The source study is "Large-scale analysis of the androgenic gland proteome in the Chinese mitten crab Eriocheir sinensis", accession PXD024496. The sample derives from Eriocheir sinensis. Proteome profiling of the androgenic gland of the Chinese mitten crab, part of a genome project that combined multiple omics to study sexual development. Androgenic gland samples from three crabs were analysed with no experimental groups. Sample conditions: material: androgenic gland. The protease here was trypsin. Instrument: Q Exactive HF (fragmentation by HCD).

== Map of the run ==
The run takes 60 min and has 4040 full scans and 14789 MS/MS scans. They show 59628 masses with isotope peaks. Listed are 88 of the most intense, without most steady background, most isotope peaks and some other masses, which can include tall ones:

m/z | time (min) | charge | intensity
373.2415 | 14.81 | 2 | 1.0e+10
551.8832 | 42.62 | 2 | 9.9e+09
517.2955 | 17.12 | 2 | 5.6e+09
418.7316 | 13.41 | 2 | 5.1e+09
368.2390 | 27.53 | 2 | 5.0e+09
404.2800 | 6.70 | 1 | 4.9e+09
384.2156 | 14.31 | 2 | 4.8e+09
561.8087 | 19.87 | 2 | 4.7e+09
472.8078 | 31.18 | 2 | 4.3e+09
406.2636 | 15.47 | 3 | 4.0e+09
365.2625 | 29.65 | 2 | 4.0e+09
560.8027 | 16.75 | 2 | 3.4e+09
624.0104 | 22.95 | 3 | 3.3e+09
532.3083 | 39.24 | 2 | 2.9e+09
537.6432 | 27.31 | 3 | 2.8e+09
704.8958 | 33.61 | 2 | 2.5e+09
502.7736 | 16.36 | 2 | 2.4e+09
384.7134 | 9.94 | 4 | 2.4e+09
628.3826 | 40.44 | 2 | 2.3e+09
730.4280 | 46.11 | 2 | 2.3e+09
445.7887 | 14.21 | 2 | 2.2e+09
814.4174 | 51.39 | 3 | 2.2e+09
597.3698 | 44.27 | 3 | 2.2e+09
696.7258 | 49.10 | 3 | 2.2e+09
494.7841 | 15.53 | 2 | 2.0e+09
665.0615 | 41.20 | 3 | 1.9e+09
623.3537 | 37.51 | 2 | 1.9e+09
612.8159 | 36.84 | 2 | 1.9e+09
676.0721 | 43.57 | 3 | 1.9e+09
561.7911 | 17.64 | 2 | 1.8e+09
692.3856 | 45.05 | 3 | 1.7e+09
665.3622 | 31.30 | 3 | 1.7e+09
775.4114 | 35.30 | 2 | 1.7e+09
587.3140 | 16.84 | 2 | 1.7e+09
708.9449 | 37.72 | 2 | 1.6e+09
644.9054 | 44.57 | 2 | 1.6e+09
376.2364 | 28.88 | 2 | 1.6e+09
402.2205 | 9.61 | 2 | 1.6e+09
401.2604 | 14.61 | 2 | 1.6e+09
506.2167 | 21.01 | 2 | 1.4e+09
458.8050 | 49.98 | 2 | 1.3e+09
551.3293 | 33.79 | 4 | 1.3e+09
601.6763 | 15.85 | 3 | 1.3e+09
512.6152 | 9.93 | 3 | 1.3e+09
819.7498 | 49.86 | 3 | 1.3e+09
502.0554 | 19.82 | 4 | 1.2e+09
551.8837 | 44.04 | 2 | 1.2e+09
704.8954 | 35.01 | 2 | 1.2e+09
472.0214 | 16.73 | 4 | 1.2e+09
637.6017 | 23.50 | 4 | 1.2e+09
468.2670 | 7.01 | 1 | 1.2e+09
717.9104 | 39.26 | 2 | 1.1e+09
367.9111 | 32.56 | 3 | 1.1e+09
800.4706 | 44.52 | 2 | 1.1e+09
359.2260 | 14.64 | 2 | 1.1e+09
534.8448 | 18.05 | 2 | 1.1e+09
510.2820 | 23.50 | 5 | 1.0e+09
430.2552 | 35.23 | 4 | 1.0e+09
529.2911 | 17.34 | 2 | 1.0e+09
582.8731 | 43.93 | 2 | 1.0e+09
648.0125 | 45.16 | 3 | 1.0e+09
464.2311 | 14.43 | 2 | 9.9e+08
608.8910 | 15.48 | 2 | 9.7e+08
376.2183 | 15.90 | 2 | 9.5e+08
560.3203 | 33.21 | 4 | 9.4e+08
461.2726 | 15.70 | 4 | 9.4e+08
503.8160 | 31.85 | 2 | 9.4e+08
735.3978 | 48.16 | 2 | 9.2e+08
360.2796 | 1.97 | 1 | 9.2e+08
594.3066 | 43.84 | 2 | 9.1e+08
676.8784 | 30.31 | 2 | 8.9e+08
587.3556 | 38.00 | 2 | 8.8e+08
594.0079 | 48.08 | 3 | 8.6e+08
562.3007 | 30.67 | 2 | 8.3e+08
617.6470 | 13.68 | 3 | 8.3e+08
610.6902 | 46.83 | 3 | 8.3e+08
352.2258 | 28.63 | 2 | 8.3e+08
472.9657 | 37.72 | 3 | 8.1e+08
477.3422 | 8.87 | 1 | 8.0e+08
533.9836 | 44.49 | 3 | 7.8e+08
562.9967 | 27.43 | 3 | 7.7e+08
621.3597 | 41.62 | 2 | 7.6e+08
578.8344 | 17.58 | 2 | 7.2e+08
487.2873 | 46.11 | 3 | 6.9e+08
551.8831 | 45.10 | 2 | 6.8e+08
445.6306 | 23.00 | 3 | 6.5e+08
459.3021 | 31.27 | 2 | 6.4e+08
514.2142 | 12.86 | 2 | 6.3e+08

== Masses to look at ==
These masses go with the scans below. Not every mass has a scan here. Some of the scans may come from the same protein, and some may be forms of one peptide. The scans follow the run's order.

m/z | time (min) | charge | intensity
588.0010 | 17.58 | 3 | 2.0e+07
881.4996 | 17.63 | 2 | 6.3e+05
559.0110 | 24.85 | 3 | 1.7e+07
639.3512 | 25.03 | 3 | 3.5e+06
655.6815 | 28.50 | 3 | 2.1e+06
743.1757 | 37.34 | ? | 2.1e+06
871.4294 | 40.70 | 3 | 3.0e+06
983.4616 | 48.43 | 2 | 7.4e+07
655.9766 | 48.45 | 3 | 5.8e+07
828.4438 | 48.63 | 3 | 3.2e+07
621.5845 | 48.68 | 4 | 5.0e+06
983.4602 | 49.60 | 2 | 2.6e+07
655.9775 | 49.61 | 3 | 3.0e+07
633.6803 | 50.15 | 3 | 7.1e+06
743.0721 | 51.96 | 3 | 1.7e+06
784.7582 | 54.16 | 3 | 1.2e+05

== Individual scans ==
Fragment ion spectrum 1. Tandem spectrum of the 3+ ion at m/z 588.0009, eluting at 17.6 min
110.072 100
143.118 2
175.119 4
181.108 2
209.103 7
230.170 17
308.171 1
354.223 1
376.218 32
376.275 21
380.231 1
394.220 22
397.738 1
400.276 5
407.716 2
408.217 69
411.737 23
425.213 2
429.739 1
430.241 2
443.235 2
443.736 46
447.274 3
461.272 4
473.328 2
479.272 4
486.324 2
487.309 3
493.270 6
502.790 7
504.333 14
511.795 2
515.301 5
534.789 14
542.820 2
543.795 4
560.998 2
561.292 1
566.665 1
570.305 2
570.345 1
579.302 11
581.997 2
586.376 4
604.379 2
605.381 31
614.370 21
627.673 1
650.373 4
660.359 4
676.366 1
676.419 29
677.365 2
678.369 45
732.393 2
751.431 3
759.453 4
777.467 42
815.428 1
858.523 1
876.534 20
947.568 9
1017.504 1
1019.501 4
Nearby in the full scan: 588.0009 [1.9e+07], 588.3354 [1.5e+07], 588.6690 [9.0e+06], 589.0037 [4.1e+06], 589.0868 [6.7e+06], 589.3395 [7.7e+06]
Annotated peaks: 376.275: y1 +K[TMT6plex], 504.333: y2 +Q, 605.381: y3 +T, 676.419: y4 +A, 777.467: y5 +T, 876.534: y6 +V, 947.568: y7 +A, 542.820: y8^2 +H, 579.302: b3 +[TMT6plex]-M[Oxidation]TT, 678.369: b4 +V, 815.428: b5 +H, 408.217: b5^2, 443.736: b6^2 +A, 493.270: b7^2 +V, 543.795: b8^2 +T, 486.324: y2-18, 487.309: y2-17, 759.453: y5-18, 380.231: y5-18^2, 858.523: y6-18, 515.301: b3-64, 561.292: b3-18, 614.370: b4-64, 660.359: b4-18, 751.431: b5-64, 534.789: b8-18^2, 570.305: b9-18^2, 650.373: a4, 566.665: p-64^3, 581.997: p-18^3, 181.108: internal HA-28, 209.103: internal HA, 308.171: internal VHA, 110.072: imm(H), 230.170: tag ion
Best hit: [TMT6plex]-M[Oxidation]TTVHAVTATQK[TMT6plex]
Probability: 99%
Competing matches: none
Protein: Glyceraldehyde-3-phosphate dehydrogenase (D7RF64, Eriocheir sinensis)

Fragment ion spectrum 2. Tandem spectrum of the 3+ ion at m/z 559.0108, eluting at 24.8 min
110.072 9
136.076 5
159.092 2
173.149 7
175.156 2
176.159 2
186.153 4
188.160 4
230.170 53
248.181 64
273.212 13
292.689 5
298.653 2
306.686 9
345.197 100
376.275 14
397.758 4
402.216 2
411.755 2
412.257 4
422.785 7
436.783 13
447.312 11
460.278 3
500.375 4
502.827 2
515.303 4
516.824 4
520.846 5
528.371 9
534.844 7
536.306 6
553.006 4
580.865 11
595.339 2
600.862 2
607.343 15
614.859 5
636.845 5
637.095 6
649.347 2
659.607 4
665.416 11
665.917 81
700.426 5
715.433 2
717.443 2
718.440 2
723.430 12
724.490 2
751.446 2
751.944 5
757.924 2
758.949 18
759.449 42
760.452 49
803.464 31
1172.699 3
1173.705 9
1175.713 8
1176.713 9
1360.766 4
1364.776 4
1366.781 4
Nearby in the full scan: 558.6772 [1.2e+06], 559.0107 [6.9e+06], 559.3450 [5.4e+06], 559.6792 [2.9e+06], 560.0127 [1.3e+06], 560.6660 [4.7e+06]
Annotated peaks: 376.275: y1 +K[TMT6plex], 447.312: y2 +A, 607.343: y3 +C[Carbamidomethyl], 803.464: y5 +PV, 580.865: y6^2 +K[TMT6plex], 665.917: y8^2 +GI, 345.197: b1 +[TMT6plex]-N[Deamidated], 402.216: b2 +G, 515.303: b3 +I, 436.783: b4^2 +K[TMT6plex], 534.844: b6^2 +PV, 614.859: b7^2 +C[Carbamidomethyl], 553.006: p-18^3, 528.371: internal GIK[TMT6plex], 230.170: tag ion
Best hit: [TMT6plex]-N[Deamidated]GIK[TMT6plex]PVC[Carbamidomethyl]AK[TMT6plex]
Probability: 99%
Competing matches: none
Protein: PDGF/VEGF-related factor (A0A2D1N520, Eriocheir sinensis)

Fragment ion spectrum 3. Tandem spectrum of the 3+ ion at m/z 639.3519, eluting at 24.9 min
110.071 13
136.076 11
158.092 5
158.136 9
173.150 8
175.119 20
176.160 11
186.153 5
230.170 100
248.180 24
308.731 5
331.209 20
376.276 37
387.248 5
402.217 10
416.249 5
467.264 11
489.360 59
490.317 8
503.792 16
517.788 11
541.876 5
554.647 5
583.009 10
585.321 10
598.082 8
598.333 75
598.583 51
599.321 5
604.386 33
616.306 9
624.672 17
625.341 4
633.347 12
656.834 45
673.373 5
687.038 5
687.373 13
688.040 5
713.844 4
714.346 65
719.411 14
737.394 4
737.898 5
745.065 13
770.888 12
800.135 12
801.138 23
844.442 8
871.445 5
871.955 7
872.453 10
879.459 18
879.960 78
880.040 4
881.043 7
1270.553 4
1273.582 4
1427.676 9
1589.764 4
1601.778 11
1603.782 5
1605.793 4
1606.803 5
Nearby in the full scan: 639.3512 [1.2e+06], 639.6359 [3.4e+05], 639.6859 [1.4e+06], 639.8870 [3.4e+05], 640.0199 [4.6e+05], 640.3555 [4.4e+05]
Annotated peaks: 376.276: y1 +K[TMT6plex], 489.360: y2 +I, 604.386: y3 +D, 719.411: y4 +D, 387.248: b3^2 +[TMT6plex]-GK[TMT6plex]E, 467.264: b4^2 +C[Carbamidomethyl], 517.788: b5^2 +T, 599.321: b6^2 +Y, 656.834: b7^2 +D, 1427.676: b8 +D, 714.346: b8^2, 770.888: b9^2 +I, 633.347: p-18^3, 136.076: imm(Y), 230.170: tag ion
Best hit: [TMT6plex]-GK[TMT6plex]EC[Carbamidomethyl]TYDDIK[TMT6plex]
Probability: 99%
Competing matches: none
Protein: Glyceraldehyde-3-phosphate dehydrogenase (D7RF64, Eriocheir sinensis)

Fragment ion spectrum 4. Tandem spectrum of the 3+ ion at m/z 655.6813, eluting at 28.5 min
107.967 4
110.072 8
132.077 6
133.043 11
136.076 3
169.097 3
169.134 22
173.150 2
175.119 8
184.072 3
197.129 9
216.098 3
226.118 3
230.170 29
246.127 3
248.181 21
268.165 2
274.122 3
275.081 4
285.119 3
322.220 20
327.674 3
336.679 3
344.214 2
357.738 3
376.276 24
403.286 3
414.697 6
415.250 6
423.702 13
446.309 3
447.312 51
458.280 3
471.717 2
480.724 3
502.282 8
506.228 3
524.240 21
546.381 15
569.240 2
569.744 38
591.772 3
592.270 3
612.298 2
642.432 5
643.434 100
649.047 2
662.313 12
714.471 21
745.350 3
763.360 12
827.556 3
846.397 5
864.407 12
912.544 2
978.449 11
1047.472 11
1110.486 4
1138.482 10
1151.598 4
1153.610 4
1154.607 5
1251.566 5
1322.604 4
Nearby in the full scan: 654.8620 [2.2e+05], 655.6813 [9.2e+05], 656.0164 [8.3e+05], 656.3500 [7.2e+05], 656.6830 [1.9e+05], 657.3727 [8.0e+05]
Annotated peaks: 376.276: y1 +K[TMT6plex], 447.312: y2 +A, 546.381: y3 +V, 643.434: y4 +P, 322.220: y4^2, 714.471: y5 +A, 357.738: y5^2, 827.556: y6 +L, 344.214: b1 +[TMT6plex]-N, 415.250: b2 +A, 502.282: b3 +S, 662.313: b4 +C[Carbamidomethyl], 763.360: b5 +T, 864.407: b6 +T, 978.449: b7 +N, 1138.482: b8 +C[Carbamidomethyl], 1251.566: b9 +L, 1322.604: b10 +A, 745.350: b5-18, 846.397: b6-18, 1110.486: a8, 169.097: internal AP, 169.134: internal PV-28, 197.129: internal PV, 216.098: internal TN, 246.127: internal C[Carbamidomethyl]L-28, 268.165: internal APV, 274.122: internal C[Carbamidomethyl]L, 275.081: internal NC[Carbamidomethyl], 133.043: imm(C(cam)), 230.170: tag ion
Best hit: [TMT6plex]-NASC[Carbamidomethyl]TTNC[Carbamidomethyl]LAPVAK[TMT6plex]
Probability: 99%
Competing matches: none
Protein: Glyceraldehyde-3-phosphate dehydrogenase (D7RF64, Eriocheir sinensis)

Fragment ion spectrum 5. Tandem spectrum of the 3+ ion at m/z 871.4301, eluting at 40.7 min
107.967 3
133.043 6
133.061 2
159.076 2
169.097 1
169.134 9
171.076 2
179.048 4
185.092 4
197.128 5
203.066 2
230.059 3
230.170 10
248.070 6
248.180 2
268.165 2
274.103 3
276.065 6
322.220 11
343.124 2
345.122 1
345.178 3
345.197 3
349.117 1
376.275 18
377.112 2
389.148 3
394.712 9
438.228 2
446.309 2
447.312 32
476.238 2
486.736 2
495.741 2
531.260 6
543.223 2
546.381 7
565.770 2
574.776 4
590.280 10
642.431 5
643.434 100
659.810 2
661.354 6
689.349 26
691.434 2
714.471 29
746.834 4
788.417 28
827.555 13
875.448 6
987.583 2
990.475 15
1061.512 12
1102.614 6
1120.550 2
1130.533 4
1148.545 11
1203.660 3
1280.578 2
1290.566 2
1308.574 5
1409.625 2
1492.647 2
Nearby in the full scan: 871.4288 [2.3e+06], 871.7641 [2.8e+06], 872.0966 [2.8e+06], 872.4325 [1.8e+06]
Relative to scan 4, this peptide measures about 647.25 Da heavier. Shared peaks include that scan's y1, y2, y3, y4, y4^2, y5 and y6.
Annotated peaks: 376.275: y1 +K[TMT6plex], 447.312: y2 +A, 546.381: y3 +V, 643.434: y4 +P, 322.220: y4^2, 714.471: y5 +A, 827.555: y6 +L, 987.583: y7 +C[Carbamidomethyl], 1102.614: y8 +N[Deamidated], 1203.660: y9 +T, 345.197: b1 +[TMT6plex]-D, 476.238: b2 +M, 590.280: b3 +N, 689.349: b4 +V, 788.417: b5 +V, 875.448: b6 +S, 990.475: b7 +N[Deamidated], 1061.512: b8 +A, 1148.545: b9 +S, 1308.574: b10 +C[Carbamidomethyl], 1409.625: b11 +T, 1130.533: b9-18, 1290.566: b10-18, 1492.647: b12-18, 661.354: a4, 1120.550: a9, 1280.578: a10, 159.076: internal AS, 169.097: internal AP, 169.134: internal PV-28, 197.128: internal PV, 203.066: internal SN[Deamidated], 230.059: internal SC[Carbamidomethyl]-18, 248.070: internal SC[Carbamidomethyl], 268.165: internal APV, 274.103: internal SN[Deamidated]A, 276.065: internal N[Deamidated]C[Carbamidomethyl], 349.117: internal SC[Carbamidomethyl]T, 377.112: internal TN[Deamidated]C[Carbamidomethyl], 389.148: internal N[Deamidated]C[Carbamidomethyl]L, 133.043: imm(C(cam)), 230.170: tag ion
Best hit: [TMT6plex]-DMNVVSN[Deamidated]ASC[Carbamidomethyl]TTN[Deamidated]C[Carbamidomethyl]LAPVAK[TMT6plex]
Probability: 99%
Competing matches: none
Protein: Glyceraldehyde-3-phosphate dehydrogenase (D7RF64, Eriocheir sinensis)

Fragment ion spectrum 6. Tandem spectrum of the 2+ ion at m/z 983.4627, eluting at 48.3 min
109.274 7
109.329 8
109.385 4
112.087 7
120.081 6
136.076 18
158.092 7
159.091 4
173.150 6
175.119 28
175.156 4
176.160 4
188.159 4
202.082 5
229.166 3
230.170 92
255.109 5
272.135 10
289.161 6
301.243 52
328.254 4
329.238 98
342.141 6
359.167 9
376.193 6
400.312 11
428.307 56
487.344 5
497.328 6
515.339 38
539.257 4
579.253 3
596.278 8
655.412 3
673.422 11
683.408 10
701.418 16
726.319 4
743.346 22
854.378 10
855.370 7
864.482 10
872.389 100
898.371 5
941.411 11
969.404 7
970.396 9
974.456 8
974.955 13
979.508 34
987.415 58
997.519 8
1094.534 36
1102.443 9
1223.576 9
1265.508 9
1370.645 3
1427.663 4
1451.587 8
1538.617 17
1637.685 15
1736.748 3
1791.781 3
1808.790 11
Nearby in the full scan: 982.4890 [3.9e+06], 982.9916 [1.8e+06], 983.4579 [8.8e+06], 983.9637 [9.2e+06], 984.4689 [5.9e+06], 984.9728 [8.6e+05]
Annotated peaks: 175.119: y1 +R, 289.161: y2 +N, 376.193: y3 +S, 539.257: y4 +Y, 596.278: y5 +G, 743.346: y6 +F, 872.389: y7 +E, 987.415: y8 +N[Deamidated], 1102.443: y9 +D, 1265.508: y10 +Y, 1451.587: y11 +W, 1538.617: y12 +S, 1637.685: y13 +V, 329.238: b1 +[TMT6plex]-V, 428.307: b2 +V, 515.339: b3 +S, 701.418: b4 +W, 864.482: b5 +Y, 979.508: b6 +D, 1094.534: b7 +N[Deamidated], 1223.576: b8 +E, 1370.645: b9 +F, 1427.663: b10 +G, 158.092: y1-17, 272.135: y2-17, 359.167: y3-17, 579.253: y5-17, 726.319: y6-17, 854.378: y7-18, 855.370: y7-17, 969.404: y8-18, 970.396: y8-17, 497.328: b3-18, 683.408: b4-18, 301.243: a1, 400.312: a2, 487.344: a3, 673.422: a4, 974.456: p-18^2, 974.955: p-17^2, 202.082: internal SN, 112.087: imm(R-17), 120.081: imm(F), 136.076: imm(Y), 159.091: imm(W), 230.170: tag ion
Best hit: [TMT6plex]-VVSWYDN[Deamidated]EFGYSNR
Probability: 99%
Competing matches: none
Protein: Glyceraldehyde-3-phosphate dehydrogenase (D7RF64, Eriocheir sinensis)

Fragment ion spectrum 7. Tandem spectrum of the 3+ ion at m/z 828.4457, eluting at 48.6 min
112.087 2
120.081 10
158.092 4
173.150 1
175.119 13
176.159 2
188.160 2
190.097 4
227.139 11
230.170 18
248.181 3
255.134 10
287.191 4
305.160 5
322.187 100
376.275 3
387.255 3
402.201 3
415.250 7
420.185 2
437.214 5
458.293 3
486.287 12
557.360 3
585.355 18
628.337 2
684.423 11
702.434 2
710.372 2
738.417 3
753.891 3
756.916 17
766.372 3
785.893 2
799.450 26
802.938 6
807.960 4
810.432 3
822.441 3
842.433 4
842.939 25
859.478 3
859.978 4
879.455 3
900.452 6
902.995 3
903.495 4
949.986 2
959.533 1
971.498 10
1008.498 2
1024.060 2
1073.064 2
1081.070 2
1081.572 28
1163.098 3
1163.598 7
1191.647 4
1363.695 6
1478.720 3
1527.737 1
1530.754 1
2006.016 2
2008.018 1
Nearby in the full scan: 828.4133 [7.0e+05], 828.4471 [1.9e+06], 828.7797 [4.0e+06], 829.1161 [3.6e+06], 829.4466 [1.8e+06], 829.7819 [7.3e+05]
Annotated peaks: 175.119: y1 +R, 322.187: y2 +F, 437.214: y3 +D, 766.372: y6 +SLE, 879.455: y7 +I, 1008.498: y8 +E, 756.916: y10^2 +FK[TMT6plex], 842.939: y12^2 +GD, 900.452: y13^2 +N[Deamidated], 949.986: y14^2 +V, 287.191: b1 +[TMT6plex]-G, 415.250: b2 +Q, 486.287: b3 +A, 585.355: b4 +V, 684.423: b5 +V, 799.450: b6 +N[Deamidated], 971.498: b8 +GD, 738.417: b10^2 +FK[TMT6plex], 802.938: b11^2 +E, 859.478: b12^2 +I, 902.995: b13^2 +S, 959.533: b14^2 +L, 1024.060: b15^2 +E, 1081.572: b16^2 +D, 158.092: y1-17, 305.160: y2-17, 420.185: y3-17, 1073.064: b16-17^2, 387.255: a2, 458.293: a3, 557.360: a4, 822.441: p-18^3, 112.087: imm(R-17), 120.081: imm(F), 230.170: tag ion, 859.978: b12^2 isotope, 903.495: b13^2 isotope
Best hit: [TMT6plex]-GQAVVN[Deamidated]GDFK[TMT6plex]EISLEDFR
Probability: 99%
Competing matches: none
Protein: thioredoxin-dependent peroxiredoxin (Prx3, A0A7G3S466, Eriocheir sinensis)

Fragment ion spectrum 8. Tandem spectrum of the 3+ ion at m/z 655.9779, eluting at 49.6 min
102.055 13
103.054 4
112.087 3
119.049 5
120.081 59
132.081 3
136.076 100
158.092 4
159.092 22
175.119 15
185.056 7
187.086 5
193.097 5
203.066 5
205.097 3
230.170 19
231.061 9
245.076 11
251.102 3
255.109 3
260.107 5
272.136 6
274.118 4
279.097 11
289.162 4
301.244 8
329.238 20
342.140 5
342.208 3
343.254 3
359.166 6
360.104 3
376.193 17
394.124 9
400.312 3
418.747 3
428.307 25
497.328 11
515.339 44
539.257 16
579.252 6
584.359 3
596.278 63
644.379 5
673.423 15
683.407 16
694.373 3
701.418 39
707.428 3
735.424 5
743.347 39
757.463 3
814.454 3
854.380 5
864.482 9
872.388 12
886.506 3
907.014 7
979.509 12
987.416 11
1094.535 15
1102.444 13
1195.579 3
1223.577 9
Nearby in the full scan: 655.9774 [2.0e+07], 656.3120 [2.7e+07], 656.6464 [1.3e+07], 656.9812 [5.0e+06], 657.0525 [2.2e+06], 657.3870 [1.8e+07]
Same neutral mass as scan 6, in a different charge state. Shared peaks include that scan's y2, y3, y4, y5, y6, y7, y8 and y9.
Annotated peaks: 175.119: y1 +R, 289.162: y2 +N, 376.193: y3 +S, 539.257: y4 +Y, 596.278: y5 +G, 743.347: y6 +F, 872.388: y7 +E, 987.416: y8 +N[Deamidated], 1102.444: y9 +D, 329.238: b1 +[TMT6plex]-V, 428.307: b2 +V, 515.339: b3 +S, 701.418: b4 +W, 864.482: b5 +Y, 979.509: b6 +D, 1094.535: b7 +N[Deamidated], 1223.577: b8 +E, 158.092: y1-17, 272.136: y2-17, 359.166: y3-17, 579.252: y5-17, 854.380: y7-18, 497.328: b3-18, 683.407: b4-18, 301.244: a1, 400.312: a2, 673.423: a4, 1195.579: a8, 203.066: internal DN[Deamidated]-28, 205.097: internal FG, 231.061: internal DN[Deamidated], 245.076: internal N[Deamidated]E, 251.102: internal YS, 274.118: internal SW, 279.097: internal YD, 360.104: internal DN[Deamidated]E, 394.124: internal YDN[Deamidated], 102.055: imm(E), 112.087: imm(R-17), 120.081: imm(F), 136.076: imm(Y), 159.092: imm(W), 230.170: tag ion
Best hit: [TMT6plex]-VVSWYDN[Deamidated]EFGYSNR
Probability: 99%
Competing matches: none
Protein: Glyceraldehyde-3-phosphate dehydrogenase (D7RF64, Eriocheir sinensis)

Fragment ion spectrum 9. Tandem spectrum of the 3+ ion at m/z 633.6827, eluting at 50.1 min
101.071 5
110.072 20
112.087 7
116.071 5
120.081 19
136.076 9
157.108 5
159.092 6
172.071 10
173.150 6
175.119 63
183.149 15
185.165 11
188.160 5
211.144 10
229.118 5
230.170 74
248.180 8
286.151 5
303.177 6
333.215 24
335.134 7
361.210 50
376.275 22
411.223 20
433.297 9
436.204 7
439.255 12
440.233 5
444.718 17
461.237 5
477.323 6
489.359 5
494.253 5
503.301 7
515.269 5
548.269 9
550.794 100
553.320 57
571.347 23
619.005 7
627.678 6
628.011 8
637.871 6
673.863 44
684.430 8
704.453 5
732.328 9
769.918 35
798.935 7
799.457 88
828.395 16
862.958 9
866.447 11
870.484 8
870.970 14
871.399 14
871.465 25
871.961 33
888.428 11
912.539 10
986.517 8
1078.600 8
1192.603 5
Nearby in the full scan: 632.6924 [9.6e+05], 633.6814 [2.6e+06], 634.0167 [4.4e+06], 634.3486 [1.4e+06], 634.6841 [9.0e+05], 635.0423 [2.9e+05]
Annotated peaks: no assignments
Best hit: no confident match

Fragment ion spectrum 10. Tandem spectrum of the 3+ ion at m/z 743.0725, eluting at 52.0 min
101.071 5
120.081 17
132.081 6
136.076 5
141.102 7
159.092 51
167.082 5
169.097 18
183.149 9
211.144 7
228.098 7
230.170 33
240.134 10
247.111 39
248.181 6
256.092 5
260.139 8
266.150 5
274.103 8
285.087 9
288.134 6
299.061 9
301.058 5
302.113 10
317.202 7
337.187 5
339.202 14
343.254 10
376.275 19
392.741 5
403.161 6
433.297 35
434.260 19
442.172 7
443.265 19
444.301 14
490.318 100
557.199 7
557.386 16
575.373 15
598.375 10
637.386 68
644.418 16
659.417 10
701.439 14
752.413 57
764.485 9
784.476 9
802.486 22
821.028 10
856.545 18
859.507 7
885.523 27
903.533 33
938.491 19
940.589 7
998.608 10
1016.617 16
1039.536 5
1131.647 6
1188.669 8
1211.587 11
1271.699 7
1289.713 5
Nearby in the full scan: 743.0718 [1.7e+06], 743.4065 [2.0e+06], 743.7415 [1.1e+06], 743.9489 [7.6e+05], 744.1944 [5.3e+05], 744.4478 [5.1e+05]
Annotated peaks: 376.275: y1 +K[TMT6plex], 433.297: y2 +G, 490.318: y3 +G, 637.386: y4 +F, 752.413: y5 +D, 938.491: y6 +W, 1039.536: y7 +T, 1211.587: y9 +N[Deamidated]G, 343.254: b1 +[TMT6plex]-L, 444.301: b2 +T, 557.386: b3 +L, 644.418: b4 +S, 701.439: b5 +G, 802.486: b6 +T, 903.533: b7 +T, 1016.617: b8 +L, 1131.647: b9 +N[Deamidated], 1188.669: b10 +G, 1289.713: b11 +T, 784.476: b6-18, 885.523: b7-18, 998.608: b8-18, 1271.699: b11-18, 256.092: internal N[Deamidated]GT-18, 260.139: internal TW-28, 274.103: internal N[Deamidated]GT, 288.134: internal TW, 302.113: internal WD, 403.161: internal TWD, 120.081: imm(F), 159.092: imm(W), 230.170: tag ion
Best hit: [TMT6plex]-LTLSGTTLN[Deamidated]GTWDFGGK[TMT6plex]
Probability: 98%
Competing matches: none
Protein: Fatty acid-binding protein 1 (FABP1, E3TBH0, Eriocheir sinensis)

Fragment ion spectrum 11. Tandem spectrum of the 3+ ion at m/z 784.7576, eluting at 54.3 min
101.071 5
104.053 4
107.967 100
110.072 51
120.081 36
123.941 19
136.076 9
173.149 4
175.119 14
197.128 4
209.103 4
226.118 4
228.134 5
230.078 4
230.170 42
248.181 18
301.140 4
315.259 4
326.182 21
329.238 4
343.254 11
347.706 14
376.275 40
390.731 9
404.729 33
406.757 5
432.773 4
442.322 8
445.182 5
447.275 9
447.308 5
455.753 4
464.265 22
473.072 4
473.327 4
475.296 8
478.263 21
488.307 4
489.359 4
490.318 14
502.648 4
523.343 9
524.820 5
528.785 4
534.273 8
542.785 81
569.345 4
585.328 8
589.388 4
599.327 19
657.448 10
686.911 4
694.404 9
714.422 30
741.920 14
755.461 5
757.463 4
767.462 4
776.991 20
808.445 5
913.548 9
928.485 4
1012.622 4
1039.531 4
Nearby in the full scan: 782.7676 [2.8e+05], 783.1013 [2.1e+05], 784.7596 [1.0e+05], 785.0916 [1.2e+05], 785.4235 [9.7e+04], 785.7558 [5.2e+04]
Annotated peaks: 326.182: y3 +HAV, 928.485: y9, 528.785: y10^2 +Q, 329.238: b1 +[TMT6plex]-V, 442.322: b2 +L, 694.404: b4 +HD, 347.706: b4^2, 808.445: b5 +N, 404.729: b5^2, 478.263: b6^2 +F, 542.785: b7^2 +E, 599.327: b8^2 +I, 1039.531: y10-17, 534.273: b7-17^2, 101.071: imm(Q), 104.053: imm(M), 110.072: imm(H), 120.081: imm(F), 230.170: tag ion
Best hit: [TMT6plex]-VLHDNFEIVQGLMTTVHAV
Probability: 99%
Competing matches: none
Protein: Glyceraldehyde-3-phosphate dehydrogenase (D7RF64, Eriocheir sinensis)

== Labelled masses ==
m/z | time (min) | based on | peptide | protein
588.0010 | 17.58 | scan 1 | [TMT6plex]-M[Oxidation]TTVHAVTATQK[TMT6plex] | Glyceraldehyde-3-phosphate dehydrogenase (D7RF64)
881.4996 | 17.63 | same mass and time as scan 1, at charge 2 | [TMT6plex]-M[Oxidation]TTVHAVTATQK[TMT6plex] | Glyceraldehyde-3-phosphate dehydrogenase (D7RF64)
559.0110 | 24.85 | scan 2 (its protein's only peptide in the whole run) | [TMT6plex]-N[Deamidated]GIK[TMT6plex]PVC[Carbamidomethyl]AK[TMT6plex] | PDGF/VEGF-related factor (A0A2D1N520) (rests on one peptide)
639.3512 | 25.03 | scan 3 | [TMT6plex]-GK[TMT6plex]EC[Carbamidomethyl]TYDDIK[TMT6plex] | Glyceraldehyde-3-phosphate dehydrogenase (D7RF64)
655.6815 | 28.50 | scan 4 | [TMT6plex]-NASC[Carbamidomethyl]TTNC[Carbamidomethyl]LAPVAK[TMT6plex] | Glyceraldehyde-3-phosphate dehydrogenase (D7RF64)
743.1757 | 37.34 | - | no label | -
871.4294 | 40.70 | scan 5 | [TMT6plex]-DMNVVSN[Deamidated]ASC[Carbamidomethyl]TTN[Deamidated]C[Carbamidomethyl]LAPVAK[TMT6plex] | Glyceraldehyde-3-phosphate dehydrogenase (D7RF64)
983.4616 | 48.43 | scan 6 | [TMT6plex]-VVSWYDN[Deamidated]EFGYSNR | Glyceraldehyde-3-phosphate dehydrogenase (D7RF64)
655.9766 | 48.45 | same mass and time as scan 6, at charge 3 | [TMT6plex]-VVSWYDN[Deamidated]EFGYSNR | Glyceraldehyde-3-phosphate dehydrogenase (D7RF64)
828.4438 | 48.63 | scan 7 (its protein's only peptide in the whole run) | [TMT6plex]-GQAVVN[Deamidated]GDFK[TMT6plex]EISLEDFR | Prx3 (rests on one peptide)
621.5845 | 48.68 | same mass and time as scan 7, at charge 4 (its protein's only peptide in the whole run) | [TMT6plex]-GQAVVN[Deamidated]GDFK[TMT6plex]EISLEDFR | Prx3 (rests on one peptide)
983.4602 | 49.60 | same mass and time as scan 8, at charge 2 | [TMT6plex]-VVSWYDN[Deamidated]EFGYSNR | Glyceraldehyde-3-phosphate dehydrogenase (D7RF64)
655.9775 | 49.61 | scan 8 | [TMT6plex]-VVSWYDN[Deamidated]EFGYSNR | Glyceraldehyde-3-phosphate dehydrogenase (D7RF64)
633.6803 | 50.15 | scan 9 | no label | -
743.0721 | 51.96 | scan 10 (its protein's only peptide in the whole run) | [TMT6plex]-LTLSGTTLN[Deamidated]GTWDFGGK[TMT6plex] | FABP1 (rests on one peptide)
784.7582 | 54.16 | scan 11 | [TMT6plex]-VLHDNFEIVQGLMTTVHAV | Glyceraldehyde-3-phosphate dehydrogenase (D7RF64)

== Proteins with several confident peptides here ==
- Scans 1, 3, 4, 5, 6, 8 and 11: 6 peptides of Glyceraldehyde-3-phosphate dehydrogenase (D7RF64, Eriocheir sinensis). These scans cover residues 140-183, 247-256 and 307-320 of its 333 residues.